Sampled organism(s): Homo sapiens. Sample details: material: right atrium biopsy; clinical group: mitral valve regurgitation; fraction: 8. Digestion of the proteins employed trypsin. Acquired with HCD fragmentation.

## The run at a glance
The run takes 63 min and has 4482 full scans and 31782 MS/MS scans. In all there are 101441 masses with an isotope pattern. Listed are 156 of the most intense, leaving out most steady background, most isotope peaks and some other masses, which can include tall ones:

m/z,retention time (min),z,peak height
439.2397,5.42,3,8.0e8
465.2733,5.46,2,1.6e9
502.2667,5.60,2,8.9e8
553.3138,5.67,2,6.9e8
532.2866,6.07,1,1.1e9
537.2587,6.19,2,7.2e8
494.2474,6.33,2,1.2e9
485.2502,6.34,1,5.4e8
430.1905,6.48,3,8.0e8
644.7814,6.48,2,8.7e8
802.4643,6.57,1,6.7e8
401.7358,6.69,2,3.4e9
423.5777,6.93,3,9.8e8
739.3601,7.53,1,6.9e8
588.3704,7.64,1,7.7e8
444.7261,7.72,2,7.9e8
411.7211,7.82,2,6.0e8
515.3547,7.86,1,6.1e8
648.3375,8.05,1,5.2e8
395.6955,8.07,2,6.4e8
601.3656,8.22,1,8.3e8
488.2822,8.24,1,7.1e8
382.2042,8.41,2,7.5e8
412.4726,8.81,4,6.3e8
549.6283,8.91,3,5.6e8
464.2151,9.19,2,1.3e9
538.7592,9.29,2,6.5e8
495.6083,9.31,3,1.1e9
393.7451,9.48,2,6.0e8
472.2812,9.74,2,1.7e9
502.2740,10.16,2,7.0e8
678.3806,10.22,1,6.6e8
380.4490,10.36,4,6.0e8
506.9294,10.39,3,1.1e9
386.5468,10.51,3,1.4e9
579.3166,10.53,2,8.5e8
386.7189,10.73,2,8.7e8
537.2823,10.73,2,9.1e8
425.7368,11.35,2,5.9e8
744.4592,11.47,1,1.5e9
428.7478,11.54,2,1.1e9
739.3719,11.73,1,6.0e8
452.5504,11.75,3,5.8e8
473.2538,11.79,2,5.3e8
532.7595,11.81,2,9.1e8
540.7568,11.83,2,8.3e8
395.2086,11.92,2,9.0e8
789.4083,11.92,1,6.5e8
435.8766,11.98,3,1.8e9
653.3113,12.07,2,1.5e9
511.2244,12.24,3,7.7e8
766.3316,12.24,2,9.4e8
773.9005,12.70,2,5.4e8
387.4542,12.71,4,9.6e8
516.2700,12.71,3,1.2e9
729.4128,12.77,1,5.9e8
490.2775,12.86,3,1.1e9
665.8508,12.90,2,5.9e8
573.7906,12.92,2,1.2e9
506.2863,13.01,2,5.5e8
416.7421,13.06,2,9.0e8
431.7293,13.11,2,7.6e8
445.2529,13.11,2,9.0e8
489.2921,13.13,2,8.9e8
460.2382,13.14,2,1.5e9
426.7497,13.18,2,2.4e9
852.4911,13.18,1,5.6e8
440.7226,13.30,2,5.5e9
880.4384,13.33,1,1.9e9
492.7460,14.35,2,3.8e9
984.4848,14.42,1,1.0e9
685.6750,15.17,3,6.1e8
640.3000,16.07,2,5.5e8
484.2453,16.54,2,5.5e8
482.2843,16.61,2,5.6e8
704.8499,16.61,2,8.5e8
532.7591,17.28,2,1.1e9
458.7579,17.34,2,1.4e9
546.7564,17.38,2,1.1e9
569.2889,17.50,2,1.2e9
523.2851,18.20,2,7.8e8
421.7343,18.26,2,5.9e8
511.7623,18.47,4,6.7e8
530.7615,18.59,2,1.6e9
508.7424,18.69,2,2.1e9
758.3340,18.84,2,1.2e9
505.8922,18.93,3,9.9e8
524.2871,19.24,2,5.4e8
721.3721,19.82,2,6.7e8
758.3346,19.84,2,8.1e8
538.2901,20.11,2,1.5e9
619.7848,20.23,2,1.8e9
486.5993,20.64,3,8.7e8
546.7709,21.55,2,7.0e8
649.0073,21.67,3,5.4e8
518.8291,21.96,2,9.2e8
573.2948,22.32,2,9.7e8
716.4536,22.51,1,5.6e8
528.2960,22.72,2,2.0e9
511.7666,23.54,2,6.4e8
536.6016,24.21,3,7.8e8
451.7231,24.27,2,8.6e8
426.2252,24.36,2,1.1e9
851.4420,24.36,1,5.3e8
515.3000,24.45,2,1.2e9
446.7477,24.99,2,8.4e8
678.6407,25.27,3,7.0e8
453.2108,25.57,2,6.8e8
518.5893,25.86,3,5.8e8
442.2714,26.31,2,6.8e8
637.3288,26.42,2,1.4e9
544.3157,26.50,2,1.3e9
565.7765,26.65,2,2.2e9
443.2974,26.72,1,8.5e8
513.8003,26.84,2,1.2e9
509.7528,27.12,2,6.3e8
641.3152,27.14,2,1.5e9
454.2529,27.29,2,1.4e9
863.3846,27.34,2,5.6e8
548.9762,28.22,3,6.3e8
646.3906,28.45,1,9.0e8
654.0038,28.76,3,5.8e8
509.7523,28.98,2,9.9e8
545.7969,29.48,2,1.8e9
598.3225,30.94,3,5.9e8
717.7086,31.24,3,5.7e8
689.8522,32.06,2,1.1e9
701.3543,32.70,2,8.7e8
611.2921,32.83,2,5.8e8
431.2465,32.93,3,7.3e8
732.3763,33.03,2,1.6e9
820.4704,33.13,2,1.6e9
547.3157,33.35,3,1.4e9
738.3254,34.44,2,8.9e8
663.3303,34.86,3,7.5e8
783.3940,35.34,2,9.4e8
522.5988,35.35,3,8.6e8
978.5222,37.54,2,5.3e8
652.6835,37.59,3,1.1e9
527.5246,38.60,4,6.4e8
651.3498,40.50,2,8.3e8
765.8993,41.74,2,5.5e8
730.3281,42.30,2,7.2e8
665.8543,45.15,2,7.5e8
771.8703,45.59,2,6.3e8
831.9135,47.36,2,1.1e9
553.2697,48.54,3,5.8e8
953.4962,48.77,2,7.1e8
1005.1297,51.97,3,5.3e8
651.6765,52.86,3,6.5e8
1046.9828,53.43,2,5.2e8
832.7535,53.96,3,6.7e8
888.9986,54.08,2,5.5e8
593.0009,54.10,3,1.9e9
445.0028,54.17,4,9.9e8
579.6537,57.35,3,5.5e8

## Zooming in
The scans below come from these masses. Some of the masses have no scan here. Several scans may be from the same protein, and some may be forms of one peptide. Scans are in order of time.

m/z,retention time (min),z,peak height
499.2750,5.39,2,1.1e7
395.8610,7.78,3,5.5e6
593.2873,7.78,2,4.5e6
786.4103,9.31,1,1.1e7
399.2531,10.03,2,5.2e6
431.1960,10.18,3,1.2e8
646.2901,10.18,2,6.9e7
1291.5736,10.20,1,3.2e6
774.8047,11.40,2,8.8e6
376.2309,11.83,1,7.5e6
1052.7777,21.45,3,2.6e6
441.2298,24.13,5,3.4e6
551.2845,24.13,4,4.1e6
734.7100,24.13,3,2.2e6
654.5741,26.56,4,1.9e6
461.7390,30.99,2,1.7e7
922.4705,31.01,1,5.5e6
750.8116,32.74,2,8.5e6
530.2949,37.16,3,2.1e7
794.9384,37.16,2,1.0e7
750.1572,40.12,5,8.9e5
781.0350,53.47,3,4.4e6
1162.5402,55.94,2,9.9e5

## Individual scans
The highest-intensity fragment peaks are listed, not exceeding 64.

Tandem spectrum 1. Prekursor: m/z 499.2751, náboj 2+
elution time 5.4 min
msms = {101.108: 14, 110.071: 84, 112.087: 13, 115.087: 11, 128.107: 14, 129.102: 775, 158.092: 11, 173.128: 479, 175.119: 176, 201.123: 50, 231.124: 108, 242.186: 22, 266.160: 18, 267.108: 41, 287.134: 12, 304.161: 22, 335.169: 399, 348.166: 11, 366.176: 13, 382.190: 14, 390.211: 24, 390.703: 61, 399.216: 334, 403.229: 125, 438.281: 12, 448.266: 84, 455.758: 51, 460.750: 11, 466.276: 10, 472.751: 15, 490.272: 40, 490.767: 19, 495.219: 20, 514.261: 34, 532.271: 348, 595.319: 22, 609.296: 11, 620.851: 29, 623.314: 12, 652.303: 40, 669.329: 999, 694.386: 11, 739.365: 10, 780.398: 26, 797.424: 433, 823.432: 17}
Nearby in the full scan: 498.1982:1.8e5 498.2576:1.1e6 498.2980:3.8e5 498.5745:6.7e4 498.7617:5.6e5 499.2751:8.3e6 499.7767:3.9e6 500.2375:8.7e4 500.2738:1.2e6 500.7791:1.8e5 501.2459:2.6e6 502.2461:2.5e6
Possible identities:
* SIKHEVER	firm, 99%
Peaks accounted for: 101.108 = K immonium, 110.071 = H immonium, 112.087 = R-17 immonium, 158.092 = y1-17, 173.128 = a2, 175.119 = y1, 201.123 = b2, 242.186 = int. IK, 266.160 = int. KH, 267.108 = int. HE, 287.134 = y2-17, 304.161 = y2, 335.169 = y5^2, 348.166 = int. HEV-18, 366.176 = int. HEV, 390.211 = y6-18^2, 390.703 = y6-17^2, 399.216 = y6^2, 403.229 = y3, 438.281 = a4, 448.266 = b4-18, 455.758 = y7^2, 466.276 = b4, 490.272 = precursor-18^2, 495.219 = int. HEVE, 514.261 = y4-18, 532.271 = y4, 595.319 = b5, 652.303 = y5-17, 669.329 = y5, 694.386 = b6, 780.398 = y6-17, 797.424 = y6, 823.432 = b7

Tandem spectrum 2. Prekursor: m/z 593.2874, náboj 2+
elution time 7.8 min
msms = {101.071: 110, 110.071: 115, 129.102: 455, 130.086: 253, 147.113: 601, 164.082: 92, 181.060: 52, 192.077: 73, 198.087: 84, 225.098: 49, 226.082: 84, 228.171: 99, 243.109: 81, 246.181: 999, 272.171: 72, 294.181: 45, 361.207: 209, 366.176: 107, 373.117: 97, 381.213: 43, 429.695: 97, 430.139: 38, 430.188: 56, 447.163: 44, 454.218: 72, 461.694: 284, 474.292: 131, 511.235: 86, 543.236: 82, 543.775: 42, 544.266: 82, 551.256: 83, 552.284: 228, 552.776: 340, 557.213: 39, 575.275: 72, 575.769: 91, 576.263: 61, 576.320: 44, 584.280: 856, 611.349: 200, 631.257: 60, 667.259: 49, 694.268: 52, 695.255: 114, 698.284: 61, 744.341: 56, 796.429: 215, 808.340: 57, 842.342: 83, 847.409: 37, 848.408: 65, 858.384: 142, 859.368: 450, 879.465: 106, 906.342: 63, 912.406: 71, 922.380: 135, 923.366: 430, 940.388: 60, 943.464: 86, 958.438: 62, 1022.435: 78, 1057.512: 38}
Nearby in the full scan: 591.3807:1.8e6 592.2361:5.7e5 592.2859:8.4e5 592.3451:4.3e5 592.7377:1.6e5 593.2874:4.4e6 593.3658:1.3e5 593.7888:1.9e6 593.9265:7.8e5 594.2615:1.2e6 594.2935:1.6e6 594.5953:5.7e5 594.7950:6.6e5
Possible identities:
* QNM(+15.99)GQHLDVK	firm, 99%
Peaks accounted for: 101.071 = a1, 110.071 = H immonium, 129.102 = y1-18, 130.086 = y1-17, 147.113 = y1, 225.098 = b2-18, 226.082 = b2-17, 228.171 = y2-18, 243.109 = b2, 246.181 = y2, 361.207 = y3, 366.176 = int. HLD, 373.117 = b3-17, 430.139 = b4-17, 447.163 = b4, 461.694 = b8-18^2, 474.292 = y4, 557.213 = b5-18, 584.280 = precursor-18^2, 611.349 = y5, 694.268 = b6-18, 695.255 = b6-17, 796.429 = y7, 808.340 = b7-17, 879.465 = y8-64, 922.380 = b8-18, 923.366 = b8-17, 940.388 = b8, 943.464 = y8, 1022.435 = b9-17, 1057.512 = y9

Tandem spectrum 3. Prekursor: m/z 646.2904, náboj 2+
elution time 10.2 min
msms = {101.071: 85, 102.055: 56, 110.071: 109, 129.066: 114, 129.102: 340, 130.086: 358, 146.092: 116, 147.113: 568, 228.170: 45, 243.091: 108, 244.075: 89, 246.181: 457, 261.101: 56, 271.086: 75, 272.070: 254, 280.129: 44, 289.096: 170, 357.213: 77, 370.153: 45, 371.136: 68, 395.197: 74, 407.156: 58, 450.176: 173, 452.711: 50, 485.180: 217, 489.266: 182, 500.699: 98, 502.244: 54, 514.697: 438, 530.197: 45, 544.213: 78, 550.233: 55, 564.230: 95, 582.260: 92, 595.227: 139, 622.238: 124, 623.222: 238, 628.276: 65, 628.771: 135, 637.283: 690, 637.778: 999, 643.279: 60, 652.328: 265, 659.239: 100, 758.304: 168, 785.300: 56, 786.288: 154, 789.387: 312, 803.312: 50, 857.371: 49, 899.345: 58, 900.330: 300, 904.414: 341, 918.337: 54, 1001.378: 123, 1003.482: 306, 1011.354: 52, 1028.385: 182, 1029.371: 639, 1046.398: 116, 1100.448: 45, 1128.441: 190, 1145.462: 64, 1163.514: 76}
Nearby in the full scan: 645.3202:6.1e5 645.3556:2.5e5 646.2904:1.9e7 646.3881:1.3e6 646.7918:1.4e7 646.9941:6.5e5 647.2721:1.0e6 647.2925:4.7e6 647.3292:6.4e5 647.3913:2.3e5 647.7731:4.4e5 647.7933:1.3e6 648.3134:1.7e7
Possible identities:
* QC(+57.02)VDHYNEVK	firm, 99%
Peaks accounted for: 101.071 = a1, 102.055 = E immonium, 110.071 = H immonium, 129.102 = y1-18, 130.086 = y1-17, 147.113 = y1, 228.170 = y2-18, 246.181 = y2, 261.101 = a2, 271.086 = b2-18, 272.070 = b2-17, 289.096 = b2, 357.213 = y3-18, 370.153 = b3-18, 371.136 = b3-17, 395.197 = y6^2, 407.156 = int. YNE, 450.176 = b7-18^2, 452.711 = y7^2, 485.180 = b4-18, 489.266 = y4, 502.244 = y8^2, 514.697 = b8-18^2, 530.197 = int. DHYN, 544.213 = int. HYNE, 564.230 = b9-18^2, 582.260 = y9^2, 622.238 = b5-18, 623.222 = b5-17, 637.283 = precursor-18^2, 637.778 = precursor-17^2, 652.328 = y5, 785.300 = b6-18, 786.288 = b6-17, 789.387 = y6, 803.312 = b6, 899.345 = b7-18, 900.330 = b7-17, 904.414 = y7, 1003.482 = y8, 1028.385 = b8-18, 1029.371 = b8-17, 1046.398 = b8, 1128.441 = b9-17, 1145.462 = b9, 1163.514 = y9

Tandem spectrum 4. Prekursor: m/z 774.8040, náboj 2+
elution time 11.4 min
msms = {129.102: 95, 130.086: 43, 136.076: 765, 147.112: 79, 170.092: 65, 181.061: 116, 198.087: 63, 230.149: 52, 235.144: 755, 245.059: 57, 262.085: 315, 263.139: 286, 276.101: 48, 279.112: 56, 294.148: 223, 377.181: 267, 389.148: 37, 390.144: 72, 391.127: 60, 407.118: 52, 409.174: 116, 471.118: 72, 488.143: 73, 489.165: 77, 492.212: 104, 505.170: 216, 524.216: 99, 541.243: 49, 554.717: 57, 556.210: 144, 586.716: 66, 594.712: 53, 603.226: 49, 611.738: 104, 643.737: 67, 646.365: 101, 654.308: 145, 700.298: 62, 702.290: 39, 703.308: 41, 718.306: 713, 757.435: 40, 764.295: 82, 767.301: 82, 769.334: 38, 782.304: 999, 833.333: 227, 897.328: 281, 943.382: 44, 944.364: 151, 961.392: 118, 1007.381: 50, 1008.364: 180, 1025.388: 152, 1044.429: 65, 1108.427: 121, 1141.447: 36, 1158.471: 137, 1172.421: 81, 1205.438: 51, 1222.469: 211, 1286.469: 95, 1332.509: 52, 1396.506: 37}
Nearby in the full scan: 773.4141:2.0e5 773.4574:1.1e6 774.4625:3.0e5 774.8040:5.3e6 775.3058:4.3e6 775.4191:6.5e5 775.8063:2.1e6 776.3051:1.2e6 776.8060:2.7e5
Possible identities:
* YVNM(+15.99)QDPEM(+31.99)DMK	tentative, 45%
* YVNM(+15.99)QDPEMDM(+31.99)K	tentative, 40%
Fragments explained for the leading candidate: 129.102 = y1-18, 130.086 = y1-17, 136.076 = Y immonium, 147.112 = y1, 235.144 = a2, 262.085 = int. NM(+15.99), 263.139 = b2, 276.101 = int. M(+15.99)Q, 377.181 = b3, 390.144 = int. NM(+15.99)Q, 391.127 = int. M(+15.99)QD, 505.170 = int. NM(+15.99)QD, 524.216 = b4, 554.717 = y9-64^2, 556.210 = y4, 586.716 = y9^2, 611.738 = y10-64^2, 643.737 = y10^2, 703.308 = b6-64, 764.295 = y6-18, 767.301 = b6, 782.304 = y6, 897.328 = y7, 1007.381 = y8-18, 1008.364 = y8-17, 1025.388 = y8, 1108.427 = y9-64, 1172.421 = y9, 1222.469 = y10-64, 1286.469 = y10

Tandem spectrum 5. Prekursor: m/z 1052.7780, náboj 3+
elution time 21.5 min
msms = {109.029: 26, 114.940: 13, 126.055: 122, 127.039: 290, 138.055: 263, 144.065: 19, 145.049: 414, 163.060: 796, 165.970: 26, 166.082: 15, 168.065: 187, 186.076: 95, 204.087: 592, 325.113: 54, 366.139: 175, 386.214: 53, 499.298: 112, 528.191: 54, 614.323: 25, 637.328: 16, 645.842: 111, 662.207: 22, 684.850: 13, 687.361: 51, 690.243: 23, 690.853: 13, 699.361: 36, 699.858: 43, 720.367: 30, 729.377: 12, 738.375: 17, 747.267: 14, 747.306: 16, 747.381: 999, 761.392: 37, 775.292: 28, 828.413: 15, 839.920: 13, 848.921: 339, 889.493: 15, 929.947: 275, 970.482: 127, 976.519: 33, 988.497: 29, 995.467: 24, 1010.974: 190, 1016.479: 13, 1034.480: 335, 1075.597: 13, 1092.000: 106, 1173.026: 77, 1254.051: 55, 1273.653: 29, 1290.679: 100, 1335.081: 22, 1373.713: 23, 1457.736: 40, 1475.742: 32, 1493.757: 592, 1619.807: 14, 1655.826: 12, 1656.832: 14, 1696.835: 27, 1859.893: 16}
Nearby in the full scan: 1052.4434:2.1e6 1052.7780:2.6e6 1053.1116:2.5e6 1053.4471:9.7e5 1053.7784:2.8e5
Possible identities:
* TN(+1864.63)VSKFDLPNR via the M+1 peak	good, 90%
Peaks accounted for: 138.055 = HexNAc fragment oxonium, 144.065 = HexNAc fragment oxonium, 168.065 = HexNAc-2H2O oxonium, 186.076 = HexNAc-H2O oxonium, 204.087 = HexNAc oxonium, 366.139 = HexHexNAc oxonium, 386.214 = y3, 499.298 = y4, 528.191 = Hex2HexNAc oxonium, 614.323 = y5, 645.842 = Y0^2, 747.381 = Y1^2, 761.392 = y6, 848.921 = Y2^2, 889.493 = y7, 929.947 = Y3^2, 976.519 = y8, 1010.974 = Y4^2, 1075.597 = y9, 1092.000 = Y5^2, 1290.679 = Y0, 1493.757 = Y1, 1696.835 = Y2

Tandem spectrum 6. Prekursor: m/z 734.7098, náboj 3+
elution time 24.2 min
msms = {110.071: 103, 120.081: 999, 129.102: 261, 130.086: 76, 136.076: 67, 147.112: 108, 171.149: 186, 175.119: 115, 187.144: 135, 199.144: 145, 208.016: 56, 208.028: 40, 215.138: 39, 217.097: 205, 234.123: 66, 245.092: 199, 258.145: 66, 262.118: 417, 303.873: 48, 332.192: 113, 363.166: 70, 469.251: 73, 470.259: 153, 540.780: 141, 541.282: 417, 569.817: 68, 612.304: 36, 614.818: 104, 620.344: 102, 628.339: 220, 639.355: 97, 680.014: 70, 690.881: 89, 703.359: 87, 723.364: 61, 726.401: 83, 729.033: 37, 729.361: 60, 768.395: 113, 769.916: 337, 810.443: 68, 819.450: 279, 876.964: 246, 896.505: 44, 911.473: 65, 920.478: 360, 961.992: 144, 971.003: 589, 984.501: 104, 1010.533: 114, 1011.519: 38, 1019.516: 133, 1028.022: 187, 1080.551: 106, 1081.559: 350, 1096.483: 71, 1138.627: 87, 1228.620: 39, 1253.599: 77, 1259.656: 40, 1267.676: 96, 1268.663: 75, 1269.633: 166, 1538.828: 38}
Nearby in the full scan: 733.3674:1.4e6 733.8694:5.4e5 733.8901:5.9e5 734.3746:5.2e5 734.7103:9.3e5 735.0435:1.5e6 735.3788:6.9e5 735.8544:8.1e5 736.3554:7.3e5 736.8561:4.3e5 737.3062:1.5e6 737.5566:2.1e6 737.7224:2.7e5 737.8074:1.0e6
Possible identities:
* FNTSDVSAIEKNKEGLHNAK	firm, 99%
Peaks accounted for: 110.071 = H immonium, 120.081 = F immonium, 129.102 = y1-18, 130.086 = y1-17, 147.112 = y1, 234.123 = a2, 245.092 = b2-17, 258.145 = int. EK, 262.118 = b2, 332.192 = y3, 363.166 = b3, 469.251 = y4, 569.817 = y10^2, 639.355 = y6, 690.881 = y12^2, 726.401 = y13^2, 729.033 = precursor-17^3, 768.395 = y7, 769.916 = y14^2, 810.443 = y15-18^2, 819.450 = y15^2, 876.964 = y16^2, 911.473 = y17-18^2, 920.478 = y17^2, 961.992 = y18-18^2, 971.003 = y18^2, 1010.533 = y9, 1028.022 = y19^2, 1138.627 = y10, 1267.676 = y11, 1538.828 = y14

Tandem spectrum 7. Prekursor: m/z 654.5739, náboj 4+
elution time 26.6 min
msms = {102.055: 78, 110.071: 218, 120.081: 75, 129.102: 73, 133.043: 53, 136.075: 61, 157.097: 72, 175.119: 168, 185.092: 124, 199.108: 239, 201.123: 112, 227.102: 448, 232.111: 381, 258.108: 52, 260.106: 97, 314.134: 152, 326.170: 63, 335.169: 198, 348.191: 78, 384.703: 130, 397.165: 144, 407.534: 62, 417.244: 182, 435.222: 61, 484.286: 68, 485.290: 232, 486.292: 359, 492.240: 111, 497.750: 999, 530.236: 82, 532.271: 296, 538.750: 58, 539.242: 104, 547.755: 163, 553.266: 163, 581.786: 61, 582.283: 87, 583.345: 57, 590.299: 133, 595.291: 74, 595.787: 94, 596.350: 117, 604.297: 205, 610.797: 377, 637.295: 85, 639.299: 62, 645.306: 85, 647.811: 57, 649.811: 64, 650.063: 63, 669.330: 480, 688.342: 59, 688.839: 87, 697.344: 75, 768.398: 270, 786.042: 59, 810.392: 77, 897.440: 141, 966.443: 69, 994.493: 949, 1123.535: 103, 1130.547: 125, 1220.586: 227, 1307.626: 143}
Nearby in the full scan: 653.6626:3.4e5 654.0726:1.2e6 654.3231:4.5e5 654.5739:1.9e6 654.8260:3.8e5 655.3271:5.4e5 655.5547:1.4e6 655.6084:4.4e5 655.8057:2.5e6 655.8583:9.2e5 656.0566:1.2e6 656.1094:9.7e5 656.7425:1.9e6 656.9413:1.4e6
Possible identities:
* C(+57.02)VHGKGPTEQLVSPEPEVHDIER via the M+2 peak	firm, 99%
Peaks accounted for: 102.055 = E immonium, 110.071 = H immonium, 133.043 = a1, 157.097 = int. SP-28, 175.119 = y1, 185.092 = int. SP, 199.108 = int. PT, 227.102 = int. PE, 232.111 = a2, 258.108 = int. EQ, 260.106 = b2, 314.134 = int. SPE, 326.170 = int. PEV, 335.169 = y5^2, 384.703 = y6^2, 397.165 = b3, 407.534 = y10^3, 417.244 = y3, 497.750 = y8^2, 532.271 = y4, 538.750 = b10-18^2, 539.242 = b10-17^2, 547.755 = b10^2, 553.266 = y9-18^2, 582.283 = b5, 595.291 = b11-18^2, 595.787 = b11-17^2, 604.297 = b11^2, 610.797 = y10^2, 639.299 = b6, 649.811 = precursor-17^4, 650.063 = precursor-17^4 13C, 669.330 = y5, 688.342 = b13-18^2, 688.839 = b13-17^2, 697.344 = b13^2, 768.398 = y6, 810.392 = b15^2, 897.440 = y7, 966.443 = b9, 994.493 = y8, 1123.535 = y9, 1220.586 = y10, 1307.626 = y11

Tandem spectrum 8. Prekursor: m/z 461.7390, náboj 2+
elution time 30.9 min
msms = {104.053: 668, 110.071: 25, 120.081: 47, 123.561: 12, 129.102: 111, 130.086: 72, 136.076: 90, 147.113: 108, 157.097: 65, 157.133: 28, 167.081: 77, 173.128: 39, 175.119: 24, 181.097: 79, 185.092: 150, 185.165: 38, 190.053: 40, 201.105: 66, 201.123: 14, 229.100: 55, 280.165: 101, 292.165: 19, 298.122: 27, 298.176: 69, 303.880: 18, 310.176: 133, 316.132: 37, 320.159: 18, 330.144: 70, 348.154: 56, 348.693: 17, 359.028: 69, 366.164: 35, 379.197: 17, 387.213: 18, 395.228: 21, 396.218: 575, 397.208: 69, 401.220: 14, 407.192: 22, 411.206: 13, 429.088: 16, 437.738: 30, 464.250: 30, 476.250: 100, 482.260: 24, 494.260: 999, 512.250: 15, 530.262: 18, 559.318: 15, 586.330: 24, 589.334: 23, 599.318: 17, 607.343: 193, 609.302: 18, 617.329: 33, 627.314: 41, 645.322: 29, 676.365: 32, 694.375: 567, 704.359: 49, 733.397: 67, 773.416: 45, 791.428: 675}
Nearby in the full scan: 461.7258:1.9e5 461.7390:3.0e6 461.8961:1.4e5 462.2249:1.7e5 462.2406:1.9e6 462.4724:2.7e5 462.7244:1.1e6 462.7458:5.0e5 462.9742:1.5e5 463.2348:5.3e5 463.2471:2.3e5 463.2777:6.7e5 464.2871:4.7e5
Possible identities:
* MPSLPSYK	firm, 99%
Peaks accounted for: 104.053 = M immonium, 129.102 = y1-18, 130.086 = y1-17, 136.076 = Y immonium, 147.113 = y1, 157.097 = int. PS-28, 167.081 = int. PS-18, 173.128 = int. SL-28, 185.092 = int. PS, 201.105 = a2, 201.123 = int. SL, 229.100 = b2, 280.165 = int. PSL-18, 292.165 = y2-18, 298.122 = b3-18, 298.176 = int. PSL, 310.176 = y2, 316.132 = b3, 330.144 = int. PSY-18, 348.154 = int. PSY, 379.197 = y3-18, 387.213 = y7-18^2, 395.228 = int. PSLP, 396.218 = y7^2, 397.208 = y3, 411.206 = b4-18, 476.250 = y4-18, 482.260 = int. PSLPS, 494.260 = y4, 589.334 = y5-18, 607.343 = y5, 645.322 = int. PSLPSY, 676.365 = y6-18, 694.375 = y6, 773.416 = y7-18, 791.428 = y7

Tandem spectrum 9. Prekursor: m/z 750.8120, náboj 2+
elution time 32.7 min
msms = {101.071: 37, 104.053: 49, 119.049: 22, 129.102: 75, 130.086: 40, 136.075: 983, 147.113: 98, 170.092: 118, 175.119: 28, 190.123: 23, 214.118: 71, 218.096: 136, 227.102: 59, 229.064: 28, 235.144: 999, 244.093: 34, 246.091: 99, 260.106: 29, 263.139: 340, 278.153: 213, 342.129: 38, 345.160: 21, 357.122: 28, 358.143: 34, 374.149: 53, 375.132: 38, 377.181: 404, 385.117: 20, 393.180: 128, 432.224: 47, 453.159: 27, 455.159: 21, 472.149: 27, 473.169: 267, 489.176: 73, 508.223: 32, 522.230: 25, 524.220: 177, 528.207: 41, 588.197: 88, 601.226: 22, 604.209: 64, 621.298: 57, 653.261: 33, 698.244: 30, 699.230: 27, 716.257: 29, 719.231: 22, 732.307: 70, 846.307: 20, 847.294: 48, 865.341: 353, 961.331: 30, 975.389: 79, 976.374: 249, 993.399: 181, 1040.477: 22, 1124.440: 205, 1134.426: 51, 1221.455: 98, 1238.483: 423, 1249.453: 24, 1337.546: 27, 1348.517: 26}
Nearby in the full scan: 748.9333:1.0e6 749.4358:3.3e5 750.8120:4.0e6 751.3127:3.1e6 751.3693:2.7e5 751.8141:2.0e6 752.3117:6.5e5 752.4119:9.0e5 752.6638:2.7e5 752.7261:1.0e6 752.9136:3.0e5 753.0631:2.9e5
Possible identities:
* YVNMQDPEMDMK	firm, 99%
Peaks accounted for: 101.071 = Q immonium, 104.053 = M immonium, 129.102 = y1-18, 130.086 = y1-17, 136.075 = Y immonium, 147.113 = y1, 214.118 = int. VN, 218.096 = int. NM-28, 227.102 = int. PE, 235.144 = a2, 244.093 = int. QD, 246.091 = int. NM, 260.106 = int. MQ, 263.139 = b2, 278.153 = y2, 342.129 = int. DPE, 345.160 = int. VNM, 358.143 = int. PEM, 374.149 = int. NMQ, 375.132 = int. MQD, 377.181 = b3, 393.180 = y3, 473.169 = int. DPEM, 489.176 = int. NMQD, 508.223 = b4, 524.220 = y4, 604.209 = int. PEMDM, 653.261 = y5, 732.307 = y6-18, 865.341 = y7, 975.389 = y8-18, 976.374 = y8-17, 993.399 = y8, 1124.440 = y9, 1221.455 = y10-17, 1238.483 = y10, 1337.546 = y11

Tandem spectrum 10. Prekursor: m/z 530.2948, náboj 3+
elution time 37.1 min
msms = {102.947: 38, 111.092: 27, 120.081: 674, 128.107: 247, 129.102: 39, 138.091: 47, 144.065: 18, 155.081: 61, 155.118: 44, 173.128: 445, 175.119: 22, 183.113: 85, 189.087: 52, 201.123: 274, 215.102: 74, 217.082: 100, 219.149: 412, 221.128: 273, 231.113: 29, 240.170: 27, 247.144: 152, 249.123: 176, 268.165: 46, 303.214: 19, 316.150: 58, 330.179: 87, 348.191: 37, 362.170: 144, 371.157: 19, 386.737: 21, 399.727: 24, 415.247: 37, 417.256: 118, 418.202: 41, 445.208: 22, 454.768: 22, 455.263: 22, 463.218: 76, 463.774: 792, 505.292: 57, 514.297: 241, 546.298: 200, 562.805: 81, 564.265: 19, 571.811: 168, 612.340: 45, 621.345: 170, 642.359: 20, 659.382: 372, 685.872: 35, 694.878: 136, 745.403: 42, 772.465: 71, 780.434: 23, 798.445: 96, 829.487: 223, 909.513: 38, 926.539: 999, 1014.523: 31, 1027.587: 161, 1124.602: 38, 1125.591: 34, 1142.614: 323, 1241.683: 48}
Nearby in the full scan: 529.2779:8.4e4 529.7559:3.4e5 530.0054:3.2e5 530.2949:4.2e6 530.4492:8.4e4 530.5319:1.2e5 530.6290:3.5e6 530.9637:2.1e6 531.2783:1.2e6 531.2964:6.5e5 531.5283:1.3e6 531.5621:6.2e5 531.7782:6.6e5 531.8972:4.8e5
Possible identities:
* VTFVDTPGIIENRK	firm, 99%
Peaks accounted for: 120.081 = F immonium, 129.102 = y1-18, 155.081 = int. PG, 173.128 = a2, 183.113 = b2-18, 189.087 = int. DT-28, 201.123 = b2, 215.102 = int. VD, 217.082 = int. DT, 219.149 = int. FV-28, 221.128 = int. TF-28, 231.113 = int. TF-18, 247.144 = int. FV, 249.123 = int. TF, 268.165 = int. PGI, 303.214 = y2, 316.150 = int. VDT, 330.179 = b3-18, 348.191 = b3, 362.170 = int. FVD, 371.157 = int. DTPG, 386.737 = y6^2, 415.247 = y7^2, 417.256 = y3, 454.768 = y8-18^2, 455.263 = y8-17^2, 463.218 = int. TFVD, 463.774 = y8^2, 505.292 = y9-18^2, 514.297 = y9^2, 546.298 = y4, 562.805 = y10-18^2, 571.811 = y10^2, 612.340 = y11-18^2, 621.345 = y11^2, 642.359 = y5-17, 659.382 = y5, 685.872 = y12-18^2, 694.878 = y12^2, 745.403 = y13^2, 772.465 = y6, 829.487 = y7, 909.513 = y8-17, 926.539 = y8, 1027.587 = y9, 1124.602 = y10-18, 1125.591 = y10-17, 1142.614 = y10, 1241.683 = y11

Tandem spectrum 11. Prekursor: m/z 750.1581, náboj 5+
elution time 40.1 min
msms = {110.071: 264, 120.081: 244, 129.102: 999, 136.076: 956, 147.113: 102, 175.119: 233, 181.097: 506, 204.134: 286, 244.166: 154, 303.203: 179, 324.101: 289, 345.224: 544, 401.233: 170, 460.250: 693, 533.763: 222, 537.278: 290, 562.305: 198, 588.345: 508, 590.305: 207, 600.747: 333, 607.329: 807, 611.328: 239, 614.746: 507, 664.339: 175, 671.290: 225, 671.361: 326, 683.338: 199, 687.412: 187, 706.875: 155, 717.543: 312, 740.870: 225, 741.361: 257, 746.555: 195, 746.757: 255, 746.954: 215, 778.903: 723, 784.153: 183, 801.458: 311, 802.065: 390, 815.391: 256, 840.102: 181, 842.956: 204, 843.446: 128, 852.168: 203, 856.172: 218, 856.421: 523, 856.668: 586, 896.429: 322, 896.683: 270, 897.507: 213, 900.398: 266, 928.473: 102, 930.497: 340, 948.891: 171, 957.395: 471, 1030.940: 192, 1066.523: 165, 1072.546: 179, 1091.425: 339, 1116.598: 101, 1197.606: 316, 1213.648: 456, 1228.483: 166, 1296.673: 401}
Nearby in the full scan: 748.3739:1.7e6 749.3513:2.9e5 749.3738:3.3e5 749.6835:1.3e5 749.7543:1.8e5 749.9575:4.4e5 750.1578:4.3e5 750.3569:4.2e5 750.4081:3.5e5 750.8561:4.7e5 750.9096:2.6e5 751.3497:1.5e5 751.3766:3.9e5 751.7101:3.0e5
Possible identities:
* YC(+57.02)C(+57.02)EHLLDHITNNQDFKGSAGAPSVENVKN(+0.98)GIR via the M+2 peak	good, 85%
Peaks accounted for: 110.071 = H immonium, 120.081 = F immonium, 136.076 = Y immonium, 175.119 = y1, 324.101 = b2, 345.224 = y3, 401.233 = y7^2, 460.250 = y4, 562.305 = y17^3, 588.345 = y5, 607.329 = y11^2, 611.328 = y18^3, 614.746 = b9^2, 671.290 = b10^2, 671.361 = y13^2, 687.412 = y6, 706.875 = y14^2, 778.903 = y16^2, 801.458 = y7, 802.065 = y23^3, 842.956 = y17^2, 930.497 = y8, 948.891 = b15-17^2, 957.395 = b15^2, 1030.940 = b16^2, 1091.425 = b8, 1116.598 = y10, 1213.648 = y11, 1228.483 = b9

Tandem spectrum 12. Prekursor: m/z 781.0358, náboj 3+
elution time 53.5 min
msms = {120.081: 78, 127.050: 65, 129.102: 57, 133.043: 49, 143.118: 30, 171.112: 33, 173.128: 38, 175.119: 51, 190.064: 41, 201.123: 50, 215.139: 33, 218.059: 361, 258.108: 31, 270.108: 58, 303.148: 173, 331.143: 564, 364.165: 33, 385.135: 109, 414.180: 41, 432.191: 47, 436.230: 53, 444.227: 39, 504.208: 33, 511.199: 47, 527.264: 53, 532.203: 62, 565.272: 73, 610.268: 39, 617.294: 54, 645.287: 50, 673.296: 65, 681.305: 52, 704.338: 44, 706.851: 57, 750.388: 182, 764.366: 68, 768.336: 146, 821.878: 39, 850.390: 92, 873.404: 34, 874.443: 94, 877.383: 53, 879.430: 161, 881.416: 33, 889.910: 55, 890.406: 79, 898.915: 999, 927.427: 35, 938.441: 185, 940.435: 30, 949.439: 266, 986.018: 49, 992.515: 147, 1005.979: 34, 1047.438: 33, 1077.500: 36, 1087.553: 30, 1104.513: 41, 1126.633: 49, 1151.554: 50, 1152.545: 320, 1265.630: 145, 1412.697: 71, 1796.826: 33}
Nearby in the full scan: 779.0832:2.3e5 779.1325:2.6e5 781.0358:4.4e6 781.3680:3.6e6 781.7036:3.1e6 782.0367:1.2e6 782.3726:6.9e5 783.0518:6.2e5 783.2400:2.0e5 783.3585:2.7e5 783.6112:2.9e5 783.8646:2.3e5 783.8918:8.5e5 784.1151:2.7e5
Possible identities:
* C(+57.02)GILTPGDDFLC(+57.02)LEGKEFNR	firm, 99%
Peaks accounted for: 120.081 = F immonium, 133.043 = a1, 143.118 = int. GI-28, 171.112 = int. GI, 175.119 = y1, 190.064 = a2, 215.139 = int. LT, 218.059 = b2, 270.108 = int. PGD, 303.148 = a3, 331.143 = b3, 385.135 = int. PGDD, 436.230 = y3, 444.227 = b4, 527.264 = b5-18, 532.203 = int. PGDDF, 565.272 = y4, 645.287 = int. PGDDFL, 706.851 = y11^2, 750.388 = y6, 764.366 = y12^2, 821.878 = y13^2, 850.390 = y14^2, 879.430 = y7, 889.910 = y15-18^2, 890.406 = y15-17^2, 898.915 = y15^2, 940.435 = y16-18^2, 949.439 = y16^2, 992.515 = y8, 1005.979 = y17^2, 1152.545 = y9, 1265.630 = y10, 1412.697 = y11, 1796.826 = y15

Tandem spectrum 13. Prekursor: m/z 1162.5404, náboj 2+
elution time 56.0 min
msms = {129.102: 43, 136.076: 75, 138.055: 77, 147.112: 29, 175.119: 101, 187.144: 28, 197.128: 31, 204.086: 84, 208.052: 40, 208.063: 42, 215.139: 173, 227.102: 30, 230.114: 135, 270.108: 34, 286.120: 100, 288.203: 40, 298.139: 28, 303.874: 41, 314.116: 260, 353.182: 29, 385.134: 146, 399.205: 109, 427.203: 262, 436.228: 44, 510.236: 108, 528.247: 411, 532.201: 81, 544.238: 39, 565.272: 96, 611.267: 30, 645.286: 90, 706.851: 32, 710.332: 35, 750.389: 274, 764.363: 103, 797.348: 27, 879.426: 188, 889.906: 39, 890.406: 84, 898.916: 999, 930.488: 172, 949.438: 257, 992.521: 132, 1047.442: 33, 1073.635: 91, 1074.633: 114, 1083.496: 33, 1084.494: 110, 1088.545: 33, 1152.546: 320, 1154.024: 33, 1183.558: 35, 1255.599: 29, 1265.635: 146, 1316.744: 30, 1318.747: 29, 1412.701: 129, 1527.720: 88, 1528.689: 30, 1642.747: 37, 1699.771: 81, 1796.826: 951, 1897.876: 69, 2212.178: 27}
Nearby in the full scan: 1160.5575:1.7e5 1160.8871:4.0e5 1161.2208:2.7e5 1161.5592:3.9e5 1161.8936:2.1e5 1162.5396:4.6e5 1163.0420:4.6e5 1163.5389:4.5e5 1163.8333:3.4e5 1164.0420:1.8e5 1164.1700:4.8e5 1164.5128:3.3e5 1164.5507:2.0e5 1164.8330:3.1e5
Compared with scan 12, this peptide measures about 17.02 Da lighter. The peaks in common include scan 12's y9, y10, y11, y11^2, y12^2, y15, y15^2 and y16^2. Shifted by that mass: that scan's b3 to 314.116, b4 to 427.203.
Possible identities:
* C(+39.99)GILTPGDDFLC(+57.02)LEGKEFNR	fair, 70%
Peaks accounted for: 175.119 = y1, 187.144 = int. LT-28, 197.128 = int. LT-18, 215.139 = int. LT, 270.108 = int. PGD, 286.120 = a3, 314.116 = b3, 385.134 = int. PGDD, 399.205 = a4, 427.203 = b4, 436.228 = y3, 510.236 = b5-18, 528.247 = b5, 532.201 = int. PGDDF, 565.272 = y4, 645.286 = int. PGDDFL, 706.851 = y11^2, 750.389 = y6, 764.363 = y12^2, 797.348 = b8, 879.426 = y7, 889.906 = y15-18^2, 890.406 = y15-17^2, 898.916 = y15^2, 949.438 = y16^2, 992.521 = y8, 1152.546 = y9, 1154.024 = precursor-17^2, 1265.635 = y10, 1412.701 = y11, 1527.720 = y12, 1642.747 = y13, 1699.771 = y14, 1796.826 = y15, 1897.876 = y16

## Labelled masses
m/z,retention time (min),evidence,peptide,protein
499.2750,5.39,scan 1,SIKHEVER,CLPB
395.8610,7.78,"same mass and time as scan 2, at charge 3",QNM(+15.99)GQHLDVK,ATP2B4
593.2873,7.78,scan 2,QNM(+15.99)GQHLDVK,ATP2B4
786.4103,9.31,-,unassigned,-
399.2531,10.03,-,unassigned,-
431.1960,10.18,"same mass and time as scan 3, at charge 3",QC(+57.02)VDHYNEVK,NDUFA10
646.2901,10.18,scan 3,QC(+57.02)VDHYNEVK,NDUFA10
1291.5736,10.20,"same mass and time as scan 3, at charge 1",QC(+57.02)VDHYNEVK,NDUFA10
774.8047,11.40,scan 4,YVNM(+15.99)QDPEM(+31.99)DMK (site uncertain),NDUFS8
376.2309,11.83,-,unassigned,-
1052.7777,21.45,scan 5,TN(+1864.63)VSKFDLPNR via the M+1 peak,SRL
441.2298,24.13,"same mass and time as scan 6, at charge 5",FNTSDVSAIEKNKEGLHNAK,HK1
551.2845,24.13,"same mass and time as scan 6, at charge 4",FNTSDVSAIEKNKEGLHNAK,HK1
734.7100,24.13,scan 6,FNTSDVSAIEKNKEGLHNAK,HK1
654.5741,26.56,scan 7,C(+57.02)VHGKGPTEQLVSPEPEVHDIER via the M+2 peak,PPM1A
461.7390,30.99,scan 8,MPSLPSYK,TKT
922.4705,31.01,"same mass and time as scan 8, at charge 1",MPSLPSYK,TKT
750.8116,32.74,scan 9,YVNMQDPEMDMK,NDUFS8
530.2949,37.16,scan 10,VTFVDTPGIIENRK,SRL
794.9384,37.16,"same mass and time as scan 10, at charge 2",VTFVDTPGIIENRK,SRL
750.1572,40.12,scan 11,YC(+57.02)C(+57.02)EHLLDHITNNQDFKGSAGAPSVENVKN(+0.98)GIR via the M+2 peak,PPM1A
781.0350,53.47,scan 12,C(+57.02)GILTPGDDFLC(+57.02)LEGKEFNR,ATP2B4
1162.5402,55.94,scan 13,C(+39.99)GILTPGDDFLC(+57.02)LEGKEFNR (uncertain),"ATP2B4, if the peptide is right"

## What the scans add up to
- Scans 2 and 12: 2 peptides of Plasma membrane calcium-transporting ATPase 4 (ATP2B4, P23634). These scans cover residues 710-729 and 1123-1132 of its 1241 residues. Scan 13 may belong here too.
- Scans 5 and 10: 2 peptides of Sarcalumenin (SRL, Q86TD4). These scans cover residues 186-199 and 388-398 of its 473 residues.
- Scans 7 and 11: 2 peptides of Protein phosphatase 1A (PPM1A, P35813). These scans cover residues 70-102 and 204-226 of its 382 residues.